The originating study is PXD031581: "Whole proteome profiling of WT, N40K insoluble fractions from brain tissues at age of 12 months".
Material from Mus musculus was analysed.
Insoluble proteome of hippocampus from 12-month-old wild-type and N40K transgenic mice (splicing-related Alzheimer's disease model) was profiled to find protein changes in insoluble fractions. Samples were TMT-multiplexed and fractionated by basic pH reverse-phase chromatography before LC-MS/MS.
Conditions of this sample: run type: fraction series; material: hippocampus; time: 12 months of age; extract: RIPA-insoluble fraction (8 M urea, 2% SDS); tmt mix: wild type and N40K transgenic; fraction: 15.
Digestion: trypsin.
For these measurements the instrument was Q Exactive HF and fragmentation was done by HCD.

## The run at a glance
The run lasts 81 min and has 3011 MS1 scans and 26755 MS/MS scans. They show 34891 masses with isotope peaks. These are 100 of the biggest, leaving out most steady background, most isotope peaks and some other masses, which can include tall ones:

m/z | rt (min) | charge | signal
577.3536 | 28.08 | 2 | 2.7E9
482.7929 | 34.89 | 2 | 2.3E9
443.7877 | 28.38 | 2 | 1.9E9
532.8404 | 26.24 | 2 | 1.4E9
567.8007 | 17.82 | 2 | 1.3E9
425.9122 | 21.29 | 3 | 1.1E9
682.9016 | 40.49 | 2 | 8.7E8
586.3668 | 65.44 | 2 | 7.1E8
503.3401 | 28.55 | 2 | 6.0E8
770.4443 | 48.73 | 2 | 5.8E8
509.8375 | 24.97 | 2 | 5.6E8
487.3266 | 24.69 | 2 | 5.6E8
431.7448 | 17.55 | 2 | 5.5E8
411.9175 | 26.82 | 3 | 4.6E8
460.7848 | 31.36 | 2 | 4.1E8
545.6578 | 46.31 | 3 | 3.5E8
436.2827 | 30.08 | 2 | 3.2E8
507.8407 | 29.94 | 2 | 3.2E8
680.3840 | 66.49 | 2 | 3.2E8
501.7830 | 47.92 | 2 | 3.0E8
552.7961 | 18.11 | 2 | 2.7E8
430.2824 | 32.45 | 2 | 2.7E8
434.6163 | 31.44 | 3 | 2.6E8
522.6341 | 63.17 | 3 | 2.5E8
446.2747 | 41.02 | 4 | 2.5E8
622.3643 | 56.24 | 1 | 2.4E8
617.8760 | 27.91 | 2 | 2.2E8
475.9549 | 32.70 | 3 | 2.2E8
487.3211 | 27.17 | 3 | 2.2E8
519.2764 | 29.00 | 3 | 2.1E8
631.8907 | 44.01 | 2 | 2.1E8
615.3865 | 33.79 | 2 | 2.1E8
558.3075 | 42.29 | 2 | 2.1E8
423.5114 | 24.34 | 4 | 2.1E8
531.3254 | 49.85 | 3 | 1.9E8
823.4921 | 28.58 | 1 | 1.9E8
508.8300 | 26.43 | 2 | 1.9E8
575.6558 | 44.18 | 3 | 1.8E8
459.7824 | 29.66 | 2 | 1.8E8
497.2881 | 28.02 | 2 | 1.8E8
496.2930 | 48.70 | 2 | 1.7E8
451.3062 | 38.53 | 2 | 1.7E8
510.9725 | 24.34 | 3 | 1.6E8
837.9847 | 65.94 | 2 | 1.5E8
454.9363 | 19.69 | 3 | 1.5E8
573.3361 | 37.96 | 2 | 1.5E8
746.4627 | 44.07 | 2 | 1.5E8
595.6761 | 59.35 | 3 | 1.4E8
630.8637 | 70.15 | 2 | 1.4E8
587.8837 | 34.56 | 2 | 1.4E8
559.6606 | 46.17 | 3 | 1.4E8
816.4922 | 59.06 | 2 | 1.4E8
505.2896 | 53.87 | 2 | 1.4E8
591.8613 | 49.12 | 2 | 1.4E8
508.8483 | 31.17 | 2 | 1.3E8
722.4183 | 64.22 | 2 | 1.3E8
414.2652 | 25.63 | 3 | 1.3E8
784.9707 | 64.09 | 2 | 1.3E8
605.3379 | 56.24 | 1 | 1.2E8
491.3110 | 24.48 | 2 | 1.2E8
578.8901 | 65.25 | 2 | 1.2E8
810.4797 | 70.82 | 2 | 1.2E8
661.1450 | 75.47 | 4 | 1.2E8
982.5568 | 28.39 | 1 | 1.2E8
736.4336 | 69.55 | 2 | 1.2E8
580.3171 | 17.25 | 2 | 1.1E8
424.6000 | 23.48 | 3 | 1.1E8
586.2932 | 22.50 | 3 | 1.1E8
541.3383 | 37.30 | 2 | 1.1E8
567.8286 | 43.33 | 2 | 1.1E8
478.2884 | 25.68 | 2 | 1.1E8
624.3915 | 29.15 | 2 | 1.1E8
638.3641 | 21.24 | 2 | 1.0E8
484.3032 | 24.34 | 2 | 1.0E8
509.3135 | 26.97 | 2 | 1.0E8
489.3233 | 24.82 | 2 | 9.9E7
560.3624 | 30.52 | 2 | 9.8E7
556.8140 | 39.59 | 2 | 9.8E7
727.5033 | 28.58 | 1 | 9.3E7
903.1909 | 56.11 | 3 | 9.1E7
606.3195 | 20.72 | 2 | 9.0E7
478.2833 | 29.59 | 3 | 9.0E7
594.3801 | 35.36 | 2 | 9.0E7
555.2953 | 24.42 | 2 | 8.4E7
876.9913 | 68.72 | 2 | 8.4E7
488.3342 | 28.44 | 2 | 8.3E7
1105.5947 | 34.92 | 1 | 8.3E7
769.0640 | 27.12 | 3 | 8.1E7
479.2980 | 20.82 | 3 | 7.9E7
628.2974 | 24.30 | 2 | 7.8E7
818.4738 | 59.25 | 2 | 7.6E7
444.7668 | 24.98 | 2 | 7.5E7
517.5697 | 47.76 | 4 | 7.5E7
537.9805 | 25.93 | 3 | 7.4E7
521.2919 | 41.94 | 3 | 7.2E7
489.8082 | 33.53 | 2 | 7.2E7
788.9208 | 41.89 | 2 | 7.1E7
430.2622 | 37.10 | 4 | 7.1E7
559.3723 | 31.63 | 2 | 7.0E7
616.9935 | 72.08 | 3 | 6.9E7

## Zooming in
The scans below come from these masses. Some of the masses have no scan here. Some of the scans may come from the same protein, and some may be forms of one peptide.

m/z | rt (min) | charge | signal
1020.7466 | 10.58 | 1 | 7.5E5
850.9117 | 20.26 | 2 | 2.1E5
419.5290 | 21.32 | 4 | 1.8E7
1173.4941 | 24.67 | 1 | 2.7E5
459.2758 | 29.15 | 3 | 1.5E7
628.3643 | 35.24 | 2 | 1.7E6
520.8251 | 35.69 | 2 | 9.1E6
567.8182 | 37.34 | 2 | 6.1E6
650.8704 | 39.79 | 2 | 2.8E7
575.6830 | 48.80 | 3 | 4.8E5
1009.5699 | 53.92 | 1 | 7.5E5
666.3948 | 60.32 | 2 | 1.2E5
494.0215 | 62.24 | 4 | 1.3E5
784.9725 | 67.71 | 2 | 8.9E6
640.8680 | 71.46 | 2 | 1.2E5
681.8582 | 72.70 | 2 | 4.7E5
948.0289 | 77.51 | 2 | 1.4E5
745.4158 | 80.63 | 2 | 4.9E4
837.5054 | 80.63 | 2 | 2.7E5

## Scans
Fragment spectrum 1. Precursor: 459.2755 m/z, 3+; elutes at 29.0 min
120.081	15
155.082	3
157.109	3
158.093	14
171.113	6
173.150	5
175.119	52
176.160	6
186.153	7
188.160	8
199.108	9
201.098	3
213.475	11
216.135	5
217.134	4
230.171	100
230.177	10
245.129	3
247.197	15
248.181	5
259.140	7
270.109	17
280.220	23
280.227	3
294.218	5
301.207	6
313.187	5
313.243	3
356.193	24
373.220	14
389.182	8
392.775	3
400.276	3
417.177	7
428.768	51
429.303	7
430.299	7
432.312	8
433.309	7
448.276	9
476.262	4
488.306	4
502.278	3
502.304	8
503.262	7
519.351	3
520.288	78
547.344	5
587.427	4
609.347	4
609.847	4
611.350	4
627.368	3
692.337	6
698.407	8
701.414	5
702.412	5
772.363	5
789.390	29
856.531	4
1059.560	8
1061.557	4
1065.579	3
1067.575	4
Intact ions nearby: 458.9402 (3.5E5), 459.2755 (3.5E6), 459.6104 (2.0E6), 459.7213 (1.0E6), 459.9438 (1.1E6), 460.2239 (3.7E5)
Peptide call: (+229.16)-K(+229.16)PGDFPTR
Assignment confidence: 99%
Other candidates: none in contention
Protein: Immunoglobulin-like domain-containing receptor 2 (Ildr2, B5TVM2)
Matched peaks: 120.081 is immonium F | 155.082 is internal PG | 157.109 is y_1-H2O | 158.093 is y_1-NH3 | 171.113 is internal PT-CO | 175.119 is y_1 | 199.108 is internal PT | 217.134 is internal FP-CO | 230.171 is cleaved tag | 245.129 is internal FP | 259.140 is y_2-NH3 | 270.109 is internal PGD | 294.218 is b_1++ | 356.193 is y_3-NH3 | 373.220 is y_3 | 417.177 is internal PGDF | 428.768 is b_4++ | 502.278 is y_4-H2O | 502.304 is b_5++ | 503.262 is y_4-NH3 | 520.288 is y_4 | 587.427 is b_1 | 692.337 is y_6 | 772.363 is y_7-NH3 | 789.390 is y_7 | 856.531 is b_4

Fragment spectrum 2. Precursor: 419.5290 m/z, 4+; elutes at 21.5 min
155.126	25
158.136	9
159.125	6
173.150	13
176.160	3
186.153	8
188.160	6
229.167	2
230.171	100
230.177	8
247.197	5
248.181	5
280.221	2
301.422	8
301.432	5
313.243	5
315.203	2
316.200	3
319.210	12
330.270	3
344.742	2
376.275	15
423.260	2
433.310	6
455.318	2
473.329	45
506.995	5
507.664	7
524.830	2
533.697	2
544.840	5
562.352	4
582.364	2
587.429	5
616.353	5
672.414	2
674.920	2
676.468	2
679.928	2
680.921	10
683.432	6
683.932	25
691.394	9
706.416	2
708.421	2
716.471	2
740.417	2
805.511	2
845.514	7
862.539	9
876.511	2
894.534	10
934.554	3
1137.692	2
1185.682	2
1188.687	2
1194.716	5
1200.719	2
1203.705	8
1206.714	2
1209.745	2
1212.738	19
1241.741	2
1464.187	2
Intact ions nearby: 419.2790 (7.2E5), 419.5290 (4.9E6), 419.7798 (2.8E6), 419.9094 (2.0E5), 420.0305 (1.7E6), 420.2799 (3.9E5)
Peptide call: (+229.16)-K(+229.16)TTTRRPK(+229.16)
Assignment confidence: 60%
Other candidates: other (prob. 40%)
Matched peaks: 230.171 is cleaved tag | 344.742 is b_2++ | 376.275 is y_1 | 455.318 is y_2-H2O | 473.329 is y_2 | 544.840 is y_7++ | 587.429 is b_1

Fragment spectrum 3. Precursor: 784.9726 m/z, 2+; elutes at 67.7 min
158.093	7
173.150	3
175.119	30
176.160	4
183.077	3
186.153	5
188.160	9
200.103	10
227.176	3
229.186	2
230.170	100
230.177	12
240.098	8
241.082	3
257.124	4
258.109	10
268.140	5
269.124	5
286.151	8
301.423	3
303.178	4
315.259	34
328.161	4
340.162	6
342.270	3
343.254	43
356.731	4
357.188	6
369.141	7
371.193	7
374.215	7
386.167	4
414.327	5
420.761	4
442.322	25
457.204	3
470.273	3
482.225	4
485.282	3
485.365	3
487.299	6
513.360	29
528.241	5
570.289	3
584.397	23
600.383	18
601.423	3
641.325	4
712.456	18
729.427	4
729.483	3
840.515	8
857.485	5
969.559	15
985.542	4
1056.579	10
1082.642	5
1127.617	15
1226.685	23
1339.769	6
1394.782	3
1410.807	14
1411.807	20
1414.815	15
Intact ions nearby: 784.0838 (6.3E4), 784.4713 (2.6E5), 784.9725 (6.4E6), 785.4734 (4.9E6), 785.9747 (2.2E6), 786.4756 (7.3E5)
Peptide call: (+229.16)-IVAAQQELLAQR
Assignment confidence: 99%
Other candidates: none in contention
Protein: IQ motif and Sec7 domain 1 (Iqsec1, A0A1D5RM83)
Matched peaks: 158.093 is y_1-NH3 | 175.119 is y_1 | 200.103 is internal AQ | 227.176 is internal LL | 230.170 is cleaved tag | 240.098 is internal QE-H2O | 257.124 is internal QQ | 258.109 is internal QE | 286.151 is y_2-NH3 | 303.178 is y_2 | 315.259 is a_1 | 328.161 is internal AQQ | 343.254 is b_1 | 357.188 is y_3-NH3 | 371.193 is internal QEL | 374.215 is y_3 | 386.167 is internal QQE | 414.327 is a_2 | 442.322 is b_2 | 457.204 is internal AQQE | 470.273 is y_4-NH3 | 485.365 is a_3 | 487.299 is y_4 | 513.360 is b_3 | 584.397 is b_4 | 600.383 is y_5 | 712.456 is b_5 | 729.427 is y_6 | 840.515 is b_6 | 857.485 is y_7 | 969.559 is b_7 | 985.542 is y_8 | 1056.579 is y_9 | 1082.642 is b_8 | 1127.617 is y_10 | 1226.685 is y_11

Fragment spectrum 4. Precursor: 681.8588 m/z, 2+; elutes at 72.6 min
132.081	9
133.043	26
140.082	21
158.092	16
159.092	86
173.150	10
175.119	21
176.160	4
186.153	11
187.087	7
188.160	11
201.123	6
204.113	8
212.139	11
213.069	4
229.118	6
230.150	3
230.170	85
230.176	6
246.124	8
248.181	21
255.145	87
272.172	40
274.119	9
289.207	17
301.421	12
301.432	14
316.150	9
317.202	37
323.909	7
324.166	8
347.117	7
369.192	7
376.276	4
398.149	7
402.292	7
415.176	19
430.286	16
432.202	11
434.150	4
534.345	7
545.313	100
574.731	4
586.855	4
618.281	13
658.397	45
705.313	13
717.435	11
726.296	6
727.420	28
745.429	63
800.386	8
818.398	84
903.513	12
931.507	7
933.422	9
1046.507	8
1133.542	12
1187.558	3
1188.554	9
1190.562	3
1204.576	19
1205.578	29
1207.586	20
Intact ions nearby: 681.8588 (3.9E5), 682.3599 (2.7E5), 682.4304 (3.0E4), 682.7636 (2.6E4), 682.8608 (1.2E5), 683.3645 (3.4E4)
Peptide call: (+229.16)-SLDLSWC(+57.02)PR
Assignment confidence: 99%
Other candidates: none in contention
Protein: F-box/LRR-repeat protein 16 (Fbxl16, A2RT62)
Matched peaks: 133.043 is immonium C(cam) | 158.092 is y_1-NH3 | 159.092 is immonium W | 175.119 is y_1 | 201.123 is internal LS | 229.118 is internal LD | 230.170 is cleaved tag | 246.124 is internal SW-CO | 255.145 is y_2-NH3 | 272.172 is y_2 | 274.119 is internal SW | 289.207 is a_1 | 316.150 is internal DLS | 317.202 is b_1 | 347.117 is internal WC(+57.02) | 402.292 is a_2 | 415.176 is y_3-NH3 | 430.286 is b_2 | 432.202 is y_3 | 434.150 is internal SWC(+57.02) | 545.313 is b_3 | 618.281 is y_4 | 658.397 is b_4 | 705.313 is y_5 | 717.435 is a_5 | 727.420 is b_5-H2O | 745.429 is b_5 | 800.386 is y_6-H2O | 818.398 is y_6 | 903.513 is a_6 | 931.507 is b_6 | 933.422 is y_7 | 1046.507 is y_8

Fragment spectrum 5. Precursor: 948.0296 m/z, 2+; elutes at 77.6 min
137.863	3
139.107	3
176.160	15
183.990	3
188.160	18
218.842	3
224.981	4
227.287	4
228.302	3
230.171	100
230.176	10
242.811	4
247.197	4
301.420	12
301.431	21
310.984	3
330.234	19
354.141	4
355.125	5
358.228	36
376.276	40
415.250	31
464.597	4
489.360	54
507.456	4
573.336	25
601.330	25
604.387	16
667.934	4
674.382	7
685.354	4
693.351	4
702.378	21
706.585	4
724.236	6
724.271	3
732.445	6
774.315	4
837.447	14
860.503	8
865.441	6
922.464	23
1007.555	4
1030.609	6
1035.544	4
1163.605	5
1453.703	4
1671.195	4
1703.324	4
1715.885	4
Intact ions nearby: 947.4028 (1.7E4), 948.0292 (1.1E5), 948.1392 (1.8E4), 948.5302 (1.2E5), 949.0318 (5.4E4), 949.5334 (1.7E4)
Peptide call: (+229.16)-QGWTYGIQQDLK(+229.16)
Assignment confidence: 99%
Other candidates: none in contention
Protein: Ryanodine receptor 3 (Ryr3, A2AGL3)
Matched peaks: 230.171 is cleaved tag | 330.234 is a_1 | 358.228 is b_1 | 376.276 is y_1 | 415.250 is b_2 | 489.360 is y_2 | 573.336 is a_3 | 601.330 is b_3 | 604.387 is y_3 | 674.382 is a_4 | 685.354 is b_4-NH3 | 702.378 is b_4 | 732.445 is y_4 | 837.447 is a_5 | 860.503 is y_5 | 865.441 is b_5 | 922.464 is b_6 | 1007.555 is a_7 | 1030.609 is y_7 | 1035.544 is b_7 | 1163.605 is b_8

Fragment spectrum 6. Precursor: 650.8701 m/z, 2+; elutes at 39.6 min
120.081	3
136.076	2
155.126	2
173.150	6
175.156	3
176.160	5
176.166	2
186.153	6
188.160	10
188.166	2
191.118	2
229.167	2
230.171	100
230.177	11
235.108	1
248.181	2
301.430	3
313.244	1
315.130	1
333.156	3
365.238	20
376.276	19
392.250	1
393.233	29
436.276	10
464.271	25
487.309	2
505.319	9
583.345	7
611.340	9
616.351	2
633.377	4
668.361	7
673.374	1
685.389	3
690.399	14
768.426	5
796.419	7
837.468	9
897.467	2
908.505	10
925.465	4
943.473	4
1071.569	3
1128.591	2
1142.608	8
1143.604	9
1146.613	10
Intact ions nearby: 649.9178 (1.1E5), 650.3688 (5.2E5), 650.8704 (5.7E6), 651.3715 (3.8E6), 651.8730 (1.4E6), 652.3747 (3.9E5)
Peptide call: (+229.16)-YAFGQEK(+229.16)
Assignment confidence: 99%
Other candidates: none in contention
Protein: NADH dehydrogenase [ubiquinone] 1 alpha subcomplex subunit 2 (Ndufa2, Q9CQ75)
Matched peaks: 120.081 is immonium F | 136.076 is immonium Y | 230.171 is cleaved tag | 315.130 is internal GQE | 333.156 is internal FGQ | 365.238 is a_1 | 376.276 is y_1 | 393.233 is b_1 | 436.276 is a_2 | 464.271 is b_2 | 487.309 is y_2-H2O | 505.319 is y_2 | 583.345 is a_3 | 611.340 is b_3 | 616.351 is y_3-NH3 | 633.377 is y_3 | 668.361 is b_4 | 673.374 is y_4-NH3 | 690.399 is y_4 | 768.426 is a_5 | 796.419 is b_5 | 837.468 is y_5 | 897.467 is a_6 | 908.505 is y_6 | 925.465 is b_6

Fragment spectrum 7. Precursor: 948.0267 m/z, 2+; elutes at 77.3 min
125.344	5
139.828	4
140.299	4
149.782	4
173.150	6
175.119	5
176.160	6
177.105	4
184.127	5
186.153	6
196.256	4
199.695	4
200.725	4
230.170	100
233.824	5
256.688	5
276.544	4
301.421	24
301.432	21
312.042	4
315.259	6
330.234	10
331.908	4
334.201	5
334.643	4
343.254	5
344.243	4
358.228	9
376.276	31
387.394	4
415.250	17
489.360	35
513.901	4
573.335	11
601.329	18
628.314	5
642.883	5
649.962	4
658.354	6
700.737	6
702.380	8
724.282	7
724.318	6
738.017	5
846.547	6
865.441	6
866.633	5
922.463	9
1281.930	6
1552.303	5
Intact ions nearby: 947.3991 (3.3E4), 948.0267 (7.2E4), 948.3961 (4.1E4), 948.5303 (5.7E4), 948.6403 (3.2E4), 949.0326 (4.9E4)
Same precursor as scan 5 and at about the same time. Recurring here: that scan's b_1, b_2, b_3, b_4, b_5, b_6, y_1 and y_2.
Peptide call: (+229.16)-QGWTYGIQQDLK(+229.16)
Assignment confidence: 99%
Other candidates: none in contention
Protein: Ryanodine receptor 3 (Ryr3, A2AGL3)
Matched peaks: 230.170 is cleaved tag | 330.234 is a_1 | 358.228 is b_1 | 376.276 is y_1 | 415.250 is b_2 | 489.360 is y_2 | 573.335 is a_3 | 601.329 is b_3 | 702.380 is b_4 | 865.441 is b_5 | 922.463 is b_6

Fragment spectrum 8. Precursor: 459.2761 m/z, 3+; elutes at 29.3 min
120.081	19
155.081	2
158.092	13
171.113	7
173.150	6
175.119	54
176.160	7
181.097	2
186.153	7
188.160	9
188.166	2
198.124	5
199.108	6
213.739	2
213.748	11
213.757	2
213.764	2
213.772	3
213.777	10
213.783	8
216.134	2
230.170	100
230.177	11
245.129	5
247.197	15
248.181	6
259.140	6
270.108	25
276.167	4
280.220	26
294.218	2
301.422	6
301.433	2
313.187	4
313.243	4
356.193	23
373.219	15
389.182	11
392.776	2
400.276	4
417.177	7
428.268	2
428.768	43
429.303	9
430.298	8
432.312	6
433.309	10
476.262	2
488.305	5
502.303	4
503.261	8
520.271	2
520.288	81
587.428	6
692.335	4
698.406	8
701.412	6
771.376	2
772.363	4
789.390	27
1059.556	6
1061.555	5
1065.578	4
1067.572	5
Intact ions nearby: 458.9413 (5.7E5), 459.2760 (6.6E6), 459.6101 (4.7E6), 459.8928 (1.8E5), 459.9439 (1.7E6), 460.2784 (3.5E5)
Same precursor as scan 1 and at about the same time. The peaks in common include that scan's b_1++, b_4++, b_5++, y_1, y_3, y_4, y_6 and y_7.
Peptide call: (+229.16)-K(+229.16)PGDFPTR
Assignment confidence: 99%
Other candidates: none in contention
Protein: Immunoglobulin-like domain-containing receptor 2 (Ildr2, B5TVM2)
Matched peaks: 120.081 is immonium F | 155.081 is internal PG | 158.092 is y_1-NH3 | 171.113 is internal PT-CO | 175.119 is y_1 | 181.097 is internal PT-H2O | 199.108 is internal PT | 230.170 is cleaved tag | 245.129 is internal FP | 259.140 is y_2-NH3 | 270.108 is internal PGD | 276.167 is y_2 | 294.218 is b_1++ | 356.193 is y_3-NH3 | 373.219 is y_3 | 417.177 is internal PGDF | 428.768 is b_4++ | 502.303 is b_5++ | 503.261 is y_4-NH3 | 520.288 is y_4 | 587.428 is b_1 | 692.335 is y_6 | 771.376 is y_7-H2O | 772.363 is y_7-NH3 | 789.390 is y_7

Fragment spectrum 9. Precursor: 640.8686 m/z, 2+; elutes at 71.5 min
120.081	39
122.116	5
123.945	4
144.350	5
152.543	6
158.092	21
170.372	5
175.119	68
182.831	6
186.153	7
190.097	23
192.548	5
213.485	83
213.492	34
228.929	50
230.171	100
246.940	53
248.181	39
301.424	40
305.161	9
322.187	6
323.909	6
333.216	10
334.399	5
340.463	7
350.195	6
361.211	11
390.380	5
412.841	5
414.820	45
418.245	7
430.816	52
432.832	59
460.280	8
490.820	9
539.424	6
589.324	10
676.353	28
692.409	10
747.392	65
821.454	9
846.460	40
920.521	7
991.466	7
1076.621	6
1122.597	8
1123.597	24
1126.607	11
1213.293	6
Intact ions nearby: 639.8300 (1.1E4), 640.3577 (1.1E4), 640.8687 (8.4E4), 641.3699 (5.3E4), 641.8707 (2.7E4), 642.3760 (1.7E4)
Peptide call: (+229.16)-MVESAVIFR
Assignment confidence: 99%
Other candidates: none in contention
Protein: Regulator of nonsense transcripts 2 (Upf2, A2AT37)
Matched peaks: 120.081 is immonium F | 158.092 is y_1-NH3 | 175.119 is y_1 | 230.171 is cleaved tag | 305.161 is y_2-NH3 | 322.187 is y_2 | 333.216 is a_1 | 361.211 is b_1 | 418.245 is y_3-NH3 | 460.280 is b_2 | 589.324 is b_3 | 676.353 is b_4 | 692.409 is y_6 | 747.392 is b_5 | 821.454 is y_7 | 846.460 is b_6 | 920.521 is y_8

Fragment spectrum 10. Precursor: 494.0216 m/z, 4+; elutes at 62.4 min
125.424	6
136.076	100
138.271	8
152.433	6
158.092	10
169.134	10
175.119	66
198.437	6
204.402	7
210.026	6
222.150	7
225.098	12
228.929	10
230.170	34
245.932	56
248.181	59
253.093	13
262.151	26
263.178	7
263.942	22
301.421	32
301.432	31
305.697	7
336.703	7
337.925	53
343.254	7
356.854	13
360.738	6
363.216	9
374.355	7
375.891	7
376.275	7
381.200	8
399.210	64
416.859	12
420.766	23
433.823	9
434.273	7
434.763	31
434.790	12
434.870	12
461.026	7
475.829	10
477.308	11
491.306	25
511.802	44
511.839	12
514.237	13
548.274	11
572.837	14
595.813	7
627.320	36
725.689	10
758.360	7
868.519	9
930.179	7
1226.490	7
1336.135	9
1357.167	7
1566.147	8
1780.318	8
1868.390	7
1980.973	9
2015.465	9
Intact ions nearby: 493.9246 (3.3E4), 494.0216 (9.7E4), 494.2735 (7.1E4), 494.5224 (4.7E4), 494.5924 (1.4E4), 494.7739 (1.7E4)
Peptide call: (+229.16)-GRQTPVLYAMLDHSR
Assignment confidence: 99%
Other candidates: none in contention
Protein: Myelin protein P0 (Mpz, P27573)
Matched peaks: 136.076 is immonium Y | 158.092 is y_1-NH3 | 175.119 is y_1 | 222.150 is b_2++ | 230.170 is cleaved tag | 262.151 is y_2 | 336.703 is b_4++ | 381.200 is y_3-H2O | 399.210 is y_3 | 434.763 is b_6++ | 491.306 is b_7++ | 514.237 is y_4 | 572.837 is b_8++ | 627.320 is y_5 | 758.360 is y_6 | 868.519 is b_6

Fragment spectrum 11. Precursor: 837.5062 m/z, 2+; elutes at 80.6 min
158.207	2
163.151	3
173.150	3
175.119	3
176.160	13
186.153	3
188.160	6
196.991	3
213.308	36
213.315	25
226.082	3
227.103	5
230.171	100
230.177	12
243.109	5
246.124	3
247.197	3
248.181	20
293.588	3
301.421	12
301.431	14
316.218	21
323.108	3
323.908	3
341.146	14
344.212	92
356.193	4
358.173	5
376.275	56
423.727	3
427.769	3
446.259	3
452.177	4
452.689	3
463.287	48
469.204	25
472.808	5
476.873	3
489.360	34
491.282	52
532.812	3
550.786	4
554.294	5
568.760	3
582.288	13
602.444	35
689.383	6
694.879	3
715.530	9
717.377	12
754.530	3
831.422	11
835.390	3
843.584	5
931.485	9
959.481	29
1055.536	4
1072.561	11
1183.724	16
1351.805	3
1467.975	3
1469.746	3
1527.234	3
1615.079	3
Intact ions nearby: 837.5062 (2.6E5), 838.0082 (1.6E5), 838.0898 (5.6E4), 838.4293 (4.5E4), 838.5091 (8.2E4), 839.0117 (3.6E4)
Peptide call: (+229.16)-NFPENQILIK(+229.16)
Assignment confidence: 99%
Other candidates: none in contention
Protein: High affinity cAMP-specific and IBMX-insensitive 3',5'-cyclic phosphodiesterase 8B (Pde8b, E9Q4S1)
Matched peaks: 227.103 is internal PE | 230.171 is cleaved tag | 243.109 is internal NQ | 316.218 is a_1 | 341.146 is internal PEN | 344.212 is b_1 | 356.193 is internal NQI | 376.275 is y_1 | 463.287 is a_2 | 469.204 is internal PENQ | 489.360 is y_2 | 491.282 is b_2 | 582.288 is internal PENQI | 602.444 is y_3 | 689.383 is a_4 | 715.530 is y_4 | 717.377 is b_4 | 831.422 is b_5 | 843.584 is y_5 | 931.485 is a_6 | 959.481 is b_6 | 1055.536 is b_7-NH3 | 1072.561 is b_7 | 1183.724 is y_8

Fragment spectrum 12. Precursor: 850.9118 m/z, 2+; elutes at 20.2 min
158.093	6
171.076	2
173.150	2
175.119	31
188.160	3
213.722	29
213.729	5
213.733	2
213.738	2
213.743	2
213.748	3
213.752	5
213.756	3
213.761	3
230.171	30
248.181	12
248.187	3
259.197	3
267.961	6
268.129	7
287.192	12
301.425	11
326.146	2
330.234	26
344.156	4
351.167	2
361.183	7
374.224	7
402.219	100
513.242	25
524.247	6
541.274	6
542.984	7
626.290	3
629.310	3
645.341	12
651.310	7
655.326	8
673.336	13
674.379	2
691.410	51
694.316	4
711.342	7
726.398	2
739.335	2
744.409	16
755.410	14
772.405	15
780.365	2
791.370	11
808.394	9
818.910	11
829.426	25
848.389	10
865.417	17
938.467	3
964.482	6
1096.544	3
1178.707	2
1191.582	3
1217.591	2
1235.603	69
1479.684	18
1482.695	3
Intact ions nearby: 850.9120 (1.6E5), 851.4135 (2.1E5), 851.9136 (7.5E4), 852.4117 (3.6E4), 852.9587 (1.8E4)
Peptide call: (+229.16)-GDP(+15.99)GTVGPP(+15.99)GPM(+15.99)GER
Assignment confidence: 45%
Other candidates: (+229.16)-GDP(+15.99)GTVGPP(+15.99)GP(+15.99)MGER (prob. 20%); other (prob. 35%)
The doubt is over which residue is modified.
Protein: Collagen alpha-2(V) chain (Col5a2, Q3U962), if the peptide is right
Matched peaks (top candidate): 158.093 is y_1-NH3 | 175.119 is y_1 | 230.171 is cleaved tag | 259.197 is a_1 | 268.129 is internal GPP(+15.99) | 287.192 is b_1 | 344.156 is y_3-NH3 | 361.183 is y_3 | 374.224 is a_2 | 402.219 is b_2 | 541.274 is y_5-CH4SO | 645.341 is a_5 | 655.326 is b_5-H2O | 673.336 is b_5 | 711.342 is y_7-CH4SO | 744.409 is a_6 | 772.405 is b_6 | 808.394 is y_8-CH4SO | 818.910 is parent-CH4SO++ | 829.426 is b_7 | 865.417 is y_9-CH4SO | 964.482 is y_10-CH4SO | 1096.544 is b_10 | 1235.603 is y_13-CH4SO

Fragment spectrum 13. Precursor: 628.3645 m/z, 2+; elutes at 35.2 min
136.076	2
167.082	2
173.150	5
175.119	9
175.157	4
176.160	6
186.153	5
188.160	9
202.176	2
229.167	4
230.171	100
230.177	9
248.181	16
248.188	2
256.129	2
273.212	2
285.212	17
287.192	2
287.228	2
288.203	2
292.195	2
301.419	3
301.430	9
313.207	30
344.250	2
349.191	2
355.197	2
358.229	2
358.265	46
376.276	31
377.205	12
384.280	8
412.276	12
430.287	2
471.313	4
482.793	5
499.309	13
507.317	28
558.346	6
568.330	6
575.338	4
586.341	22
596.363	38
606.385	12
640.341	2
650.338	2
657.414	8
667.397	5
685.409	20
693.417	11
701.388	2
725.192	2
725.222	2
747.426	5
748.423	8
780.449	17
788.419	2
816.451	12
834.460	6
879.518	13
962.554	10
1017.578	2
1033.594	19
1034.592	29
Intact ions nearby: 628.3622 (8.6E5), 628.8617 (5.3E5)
Peptide call: (+229.16)-M(+15.99)VSSVMK(+229.16)
Assignment confidence: 99%
Other candidates: none in contention
Protein: Hippocalcin-like protein 1 (Hpcal1, P62748) (or a close relative)
Matched peaks: 230.171 is cleaved tag | 358.265 is y_1-H2O | 376.276 is y_1 | 377.205 is b_1 | 412.276 is b_2-CH4SO | 499.309 is b_3-CH4SO | 507.317 is y_2 | 586.341 is b_4-CH4SO | 596.363 is parent-CH4SO++ | 606.385 is y_3 | 650.338 is b_4 | 685.409 is b_5-CH4SO | 693.417 is y_4 | 780.449 is y_5 | 816.451 is b_6-CH4SO | 879.518 is y_6

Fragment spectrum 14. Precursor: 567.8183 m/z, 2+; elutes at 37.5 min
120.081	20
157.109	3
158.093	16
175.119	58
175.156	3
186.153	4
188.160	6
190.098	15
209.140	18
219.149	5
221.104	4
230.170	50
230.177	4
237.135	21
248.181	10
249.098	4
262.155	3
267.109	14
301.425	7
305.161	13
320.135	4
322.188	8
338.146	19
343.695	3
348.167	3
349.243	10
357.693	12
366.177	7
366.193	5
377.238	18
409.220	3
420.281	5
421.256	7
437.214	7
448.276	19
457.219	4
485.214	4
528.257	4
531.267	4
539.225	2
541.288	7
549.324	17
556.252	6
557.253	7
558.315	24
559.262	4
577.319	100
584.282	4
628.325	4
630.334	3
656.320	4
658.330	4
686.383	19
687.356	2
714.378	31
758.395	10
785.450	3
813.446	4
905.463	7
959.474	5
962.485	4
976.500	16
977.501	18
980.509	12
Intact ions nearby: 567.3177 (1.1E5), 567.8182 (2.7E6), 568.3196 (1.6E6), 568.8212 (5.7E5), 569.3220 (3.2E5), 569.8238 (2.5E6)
Peptide call: (+229.16)-FAEHVFR
Assignment confidence: 99%
Other candidates: none in contention
Protein: Hippocalcin-like protein 1 (Hpcal1, P62748) (or a close relative)
Matched peaks: 120.081 is immonium F | 157.109 is y_1-H2O | 158.093 is y_1-NH3 | 175.119 is y_1 | 209.140 is internal HV-CO | 230.170 is cleaved tag | 237.135 is internal HV | 249.098 is internal EH-H2O | 267.109 is internal EH | 305.161 is y_2-NH3 | 320.135 is internal AEH-H2O | 322.188 is y_2 | 338.146 is internal AEH | 348.167 is internal EHV-H2O | 349.243 is a_1 | 357.693 is b_4++ | 366.177 is internal EHV | 377.238 is b_1 | 420.281 is a_2 | 421.256 is y_3 | 437.214 is internal AEHV | 448.276 is b_2 | 541.288 is y_4-NH3 | 549.324 is a_3 | 558.315 is y_4 | 577.319 is b_3 | 686.383 is a_4 | 687.356 is y_5 | 714.378 is b_4 | 758.395 is y_6 | 785.450 is a_5 | 813.446 is b_5

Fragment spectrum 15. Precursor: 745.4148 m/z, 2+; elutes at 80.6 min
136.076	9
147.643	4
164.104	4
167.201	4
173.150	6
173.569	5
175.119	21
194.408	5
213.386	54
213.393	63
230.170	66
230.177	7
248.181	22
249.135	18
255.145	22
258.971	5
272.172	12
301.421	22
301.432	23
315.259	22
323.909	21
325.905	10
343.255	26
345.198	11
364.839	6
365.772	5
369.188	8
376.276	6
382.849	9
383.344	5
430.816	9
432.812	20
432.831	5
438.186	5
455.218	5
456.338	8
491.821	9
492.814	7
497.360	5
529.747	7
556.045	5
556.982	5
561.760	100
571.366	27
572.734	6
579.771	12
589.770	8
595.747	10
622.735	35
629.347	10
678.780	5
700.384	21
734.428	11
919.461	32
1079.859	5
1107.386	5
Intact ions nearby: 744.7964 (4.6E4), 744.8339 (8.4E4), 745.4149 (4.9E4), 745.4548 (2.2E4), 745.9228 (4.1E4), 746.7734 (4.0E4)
Peptide call: (+229.16)-LLDYLQENPR
Assignment confidence: 85%
Other candidates: other (prob. 15%)
Protein: B-cell lymphoma/leukemia 10 (Bcl10, Q9Z0H7)
Matched peaks: 136.076 is immonium Y | 175.119 is y_1 | 230.170 is cleaved tag | 255.145 is y_2-NH3 | 272.172 is y_2 | 315.259 is a_1 | 343.255 is b_1 | 369.188 is y_3-NH3 | 456.338 is b_2 | 571.366 is b_3 | 734.428 is b_4 | 919.461 is y_7

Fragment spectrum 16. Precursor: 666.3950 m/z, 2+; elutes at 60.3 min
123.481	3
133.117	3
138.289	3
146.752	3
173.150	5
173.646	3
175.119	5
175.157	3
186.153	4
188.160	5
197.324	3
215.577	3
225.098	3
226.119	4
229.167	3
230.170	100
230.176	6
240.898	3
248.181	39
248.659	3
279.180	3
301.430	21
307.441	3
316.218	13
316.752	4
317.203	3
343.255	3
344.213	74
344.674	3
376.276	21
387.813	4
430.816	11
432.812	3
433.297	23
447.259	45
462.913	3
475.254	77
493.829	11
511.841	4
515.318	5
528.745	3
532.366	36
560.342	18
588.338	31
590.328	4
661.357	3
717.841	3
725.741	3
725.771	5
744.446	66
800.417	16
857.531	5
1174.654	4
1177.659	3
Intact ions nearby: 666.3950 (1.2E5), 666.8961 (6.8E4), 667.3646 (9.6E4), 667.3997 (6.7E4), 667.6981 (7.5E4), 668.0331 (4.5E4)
Peptide call: (+229.16)-NMLPDVGK(+229.16)
Assignment confidence: 99%
Other candidates: none in contention
Protein: Utrophin (Utrn, E9Q6R7)
Matched peaks: 230.170 is cleaved tag | 316.218 is a_1 | 344.213 is b_1 | 376.276 is y_1 | 433.297 is y_2 | 447.259 is a_2 | 475.254 is b_2 | 532.366 is y_3 | 560.342 is a_3 | 588.338 is b_3 | 744.446 is y_5 | 800.417 is b_5 | 857.531 is y_6

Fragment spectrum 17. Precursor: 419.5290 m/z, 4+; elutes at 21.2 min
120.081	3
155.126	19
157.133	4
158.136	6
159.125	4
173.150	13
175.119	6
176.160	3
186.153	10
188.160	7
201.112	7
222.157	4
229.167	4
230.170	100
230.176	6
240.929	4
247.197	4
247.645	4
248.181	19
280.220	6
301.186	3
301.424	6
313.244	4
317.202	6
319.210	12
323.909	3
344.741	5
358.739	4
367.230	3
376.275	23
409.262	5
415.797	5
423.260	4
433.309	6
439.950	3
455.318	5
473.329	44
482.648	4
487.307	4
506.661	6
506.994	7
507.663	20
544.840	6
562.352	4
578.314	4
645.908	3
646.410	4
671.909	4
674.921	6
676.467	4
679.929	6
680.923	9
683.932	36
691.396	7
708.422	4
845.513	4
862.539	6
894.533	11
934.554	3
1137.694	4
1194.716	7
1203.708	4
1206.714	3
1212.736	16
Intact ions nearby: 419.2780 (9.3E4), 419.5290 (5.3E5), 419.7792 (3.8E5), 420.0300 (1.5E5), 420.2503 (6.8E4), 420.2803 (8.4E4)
Peptide call: (+229.16)-K(+229.16)TTTRRPK(+229.16)
Assignment confidence: 60%
Other candidates: (+229.16)-K(+229.16)SLATSRPK(+229.16) (prob. 5%); other (prob. 35%)
More than one sequence is compatible with the scan.
Matched peaks (top candidate): 230.170 is cleaved tag | 344.741 is b_2++ | 376.275 is y_1 | 455.318 is y_2-H2O | 473.329 is y_2 | 544.840 is y_7++

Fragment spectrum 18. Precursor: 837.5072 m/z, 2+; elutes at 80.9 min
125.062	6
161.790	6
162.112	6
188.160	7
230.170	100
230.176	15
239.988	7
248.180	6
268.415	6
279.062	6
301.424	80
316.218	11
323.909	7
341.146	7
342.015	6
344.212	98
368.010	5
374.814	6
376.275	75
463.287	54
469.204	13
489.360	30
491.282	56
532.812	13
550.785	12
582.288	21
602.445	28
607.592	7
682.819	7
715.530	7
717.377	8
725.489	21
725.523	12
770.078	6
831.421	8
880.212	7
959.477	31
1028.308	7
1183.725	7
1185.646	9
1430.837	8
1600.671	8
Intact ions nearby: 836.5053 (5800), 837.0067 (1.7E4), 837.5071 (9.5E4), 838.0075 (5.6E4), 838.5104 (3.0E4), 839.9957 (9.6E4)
The same precursor as scan 11 and at about the same time. The peaks in common include that scan's b_4, b_5, b_6, y_1, y_2, y_3, y_4 and y_8.
Peptide call: (+229.16)-NFPENQILIK(+229.16)
Assignment confidence: 99%
Other candidates: none in contention
Protein: High affinity cAMP-specific and IBMX-insensitive 3',5'-cyclic phosphodiesterase 8B (Pde8b, E9Q4S1)
Matched peaks: 230.170 is cleaved tag | 316.218 is a_1 | 341.146 is internal PEN | 344.212 is b_1 | 376.275 is y_1 | 463.287 is a_2 | 469.204 is internal PENQ | 489.360 is y_2 | 491.282 is b_2 | 582.288 is internal PENQI | 602.445 is y_3 | 715.530 is y_4 | 717.377 is b_4 | 831.421 is b_5 | 959.477 is b_6 | 1183.725 is y_8 | 1185.646 is b_8

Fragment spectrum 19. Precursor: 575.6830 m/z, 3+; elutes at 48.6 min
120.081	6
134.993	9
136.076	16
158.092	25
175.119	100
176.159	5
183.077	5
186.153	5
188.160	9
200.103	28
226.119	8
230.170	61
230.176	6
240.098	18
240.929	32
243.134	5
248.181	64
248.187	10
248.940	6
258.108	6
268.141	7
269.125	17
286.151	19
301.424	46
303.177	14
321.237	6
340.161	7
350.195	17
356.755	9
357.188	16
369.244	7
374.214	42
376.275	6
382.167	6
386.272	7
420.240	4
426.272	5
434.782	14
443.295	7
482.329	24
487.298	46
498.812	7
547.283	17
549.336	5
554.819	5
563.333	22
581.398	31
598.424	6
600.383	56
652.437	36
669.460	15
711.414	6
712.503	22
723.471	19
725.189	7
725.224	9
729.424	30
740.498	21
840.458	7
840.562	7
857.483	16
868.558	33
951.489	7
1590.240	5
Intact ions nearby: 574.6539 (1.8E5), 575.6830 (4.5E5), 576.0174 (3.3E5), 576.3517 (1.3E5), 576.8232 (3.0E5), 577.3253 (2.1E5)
Against scan 3, the neutral mass is about 156.10 Da heavier. Recurring here: scan 3's y_1, y_2, y_3, y_4, y_5, y_6 and y_7. Shifted by that mass: scan 3's b_2 to 598.424 (b_3 here), b_3 to 669.460 (b_4 here), b_4 to 740.498 (b_5 here), b_5 to 868.558 (b_6 here).
Peptide call: (+229.16)-RIVAAQQELLAQR
Assignment confidence: 99%
Other candidates: none in contention
Protein: IQ motif and Sec7 domain 1 (Iqsec1, A0A1D5RM83)
Matched peaks: 158.092 is y_1-NH3 | 175.119 is y_1 | 200.103 is internal AQ | 230.170 is cleaved tag | 240.098 is internal QE-H2O | 243.134 is internal EL | 258.108 is internal QE | 286.151 is y_2-NH3 | 303.177 is y_2 | 357.188 is y_3-NH3 | 374.214 is y_3 | 386.272 is b_1 | 420.240 is y_7-H2O++ | 426.272 is b_6-NH3++ | 434.782 is b_6++ | 482.329 is b_2-NH3 | 487.298 is y_4 | 498.812 is b_7++ | 554.819 is b_8-NH3++ | 563.333 is b_8++ | 581.398 is b_3-NH3 | 598.424 is b_3 | 600.383 is y_5 | 652.437 is b_4-NH3 | 669.460 is b_4 | 711.414 is y_6-H2O | 712.503 is a_5 | 723.471 is b_5-NH3 | 729.424 is y_6 | 740.498 is b_5 | 840.458 is y_7-NH3 | 840.562 is a_6 | 857.483 is y_7 | 868.558 is b_6

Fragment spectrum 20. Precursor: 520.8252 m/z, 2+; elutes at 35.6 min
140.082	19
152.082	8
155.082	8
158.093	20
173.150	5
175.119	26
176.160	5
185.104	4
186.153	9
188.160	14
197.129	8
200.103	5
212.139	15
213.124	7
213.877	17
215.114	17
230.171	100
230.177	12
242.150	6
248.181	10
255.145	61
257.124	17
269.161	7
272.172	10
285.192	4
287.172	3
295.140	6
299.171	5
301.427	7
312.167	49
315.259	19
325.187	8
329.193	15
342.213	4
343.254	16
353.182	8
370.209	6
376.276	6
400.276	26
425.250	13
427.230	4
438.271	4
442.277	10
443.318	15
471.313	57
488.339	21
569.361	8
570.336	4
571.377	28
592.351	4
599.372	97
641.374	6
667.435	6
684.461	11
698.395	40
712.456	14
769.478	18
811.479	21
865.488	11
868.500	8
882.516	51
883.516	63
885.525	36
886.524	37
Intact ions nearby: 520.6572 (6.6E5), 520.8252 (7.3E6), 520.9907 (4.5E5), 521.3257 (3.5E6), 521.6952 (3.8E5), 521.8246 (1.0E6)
Peptide call: (+229.16)-LGAQLGPR
Assignment confidence: 99%
Other candidates: none in contention
Protein: Immunoglobulin-like domain-containing receptor 2 (Ildr2, B5TVM2)
Matched peaks: 155.082 is internal GP | 158.093 is y_1-NH3 | 175.119 is y_1 | 200.103 is internal AQ | 230.171 is cleaved tag | 242.150 is internal QL | 255.145 is y_2-NH3 | 257.124 is internal GAQ | 272.172 is y_2 | 299.171 is internal QLG | 312.167 is y_3-NH3 | 315.259 is a_1 | 329.193 is y_3 | 343.254 is b_1 | 370.209 is internal GAQL | 400.276 is b_2 | 425.250 is y_4-NH3 | 442.277 is y_4 | 443.318 is a_3 | 471.313 is b_3 | 570.336 is y_5 | 571.377 is a_4 | 599.372 is b_4 | 641.374 is y_6 | 684.461 is a_5 | 698.395 is y_7 | 712.456 is b_5 | 769.478 is b_6

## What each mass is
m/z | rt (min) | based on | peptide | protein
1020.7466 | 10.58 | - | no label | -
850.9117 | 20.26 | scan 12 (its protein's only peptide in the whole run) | (+229.16)-GDP(+15.99)GTVGPP(+15.99)GPM(+15.99)GER (only a guess) | Col5a2, if the peptide is right (rests on one peptide)
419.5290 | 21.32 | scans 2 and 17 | (+229.16)-K(+229.16)TTTRRPK(+229.16) (uncertain) | -
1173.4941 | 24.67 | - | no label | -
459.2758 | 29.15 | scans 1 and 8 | (+229.16)-K(+229.16)PGDFPTR | Ildr2
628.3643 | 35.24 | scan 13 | (+229.16)-M(+15.99)VSSVMK(+229.16) | Hpcal1 (or a close relative)
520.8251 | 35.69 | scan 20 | (+229.16)-LGAQLGPR | Ildr2
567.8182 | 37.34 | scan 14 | (+229.16)-FAEHVFR | Hpcal1 (or a close relative)
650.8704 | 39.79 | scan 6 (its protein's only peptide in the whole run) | (+229.16)-YAFGQEK(+229.16) | Ndufa2 (rests on one peptide)
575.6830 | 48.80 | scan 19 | (+229.16)-RIVAAQQELLAQR | Iqsec1
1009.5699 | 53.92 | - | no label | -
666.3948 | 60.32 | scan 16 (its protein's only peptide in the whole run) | (+229.16)-NMLPDVGK(+229.16) | Utrn (rests on one peptide)
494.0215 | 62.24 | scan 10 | (+229.16)-GRQTPVLYAMLDHSR | Mpz
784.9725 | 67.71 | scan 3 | (+229.16)-IVAAQQELLAQR | Iqsec1
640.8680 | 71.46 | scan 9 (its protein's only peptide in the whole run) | (+229.16)-MVESAVIFR | Upf2 (rests on one peptide)
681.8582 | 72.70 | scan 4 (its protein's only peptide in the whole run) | (+229.16)-SLDLSWC(+57.02)PR | Fbxl16 (rests on one peptide)
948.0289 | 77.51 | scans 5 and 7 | (+229.16)-QGWTYGIQQDLK(+229.16) | Ryr3
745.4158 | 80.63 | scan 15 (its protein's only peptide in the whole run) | (+229.16)-LLDYLQENPR | Bcl10 (rests on one peptide)
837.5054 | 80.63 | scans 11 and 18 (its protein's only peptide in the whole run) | (+229.16)-NFPENQILIK(+229.16) | Pde8b (rests on one peptide)

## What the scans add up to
- Scans 1, 8 and 20: 2 peptides of Immunoglobulin-like domain-containing receptor 2 (Ildr2, B5TVM2). These scans cover residues 569-576 and 649-656 of its 661 residues.
- Scans 3 and 19: 2 peptides of IQ motif and Sec7 domain 1 (Iqsec1, A0A1D5RM83). These scans cover residues 20-32 of its 1051 residues.
- Scans 13 and 14: 2 peptides of Hippocalcin-like protein 1 (Hpcal1, P62748). These scans cover residues 64-70 and 131-137 of its 193 residues. Each could also come from a close relative.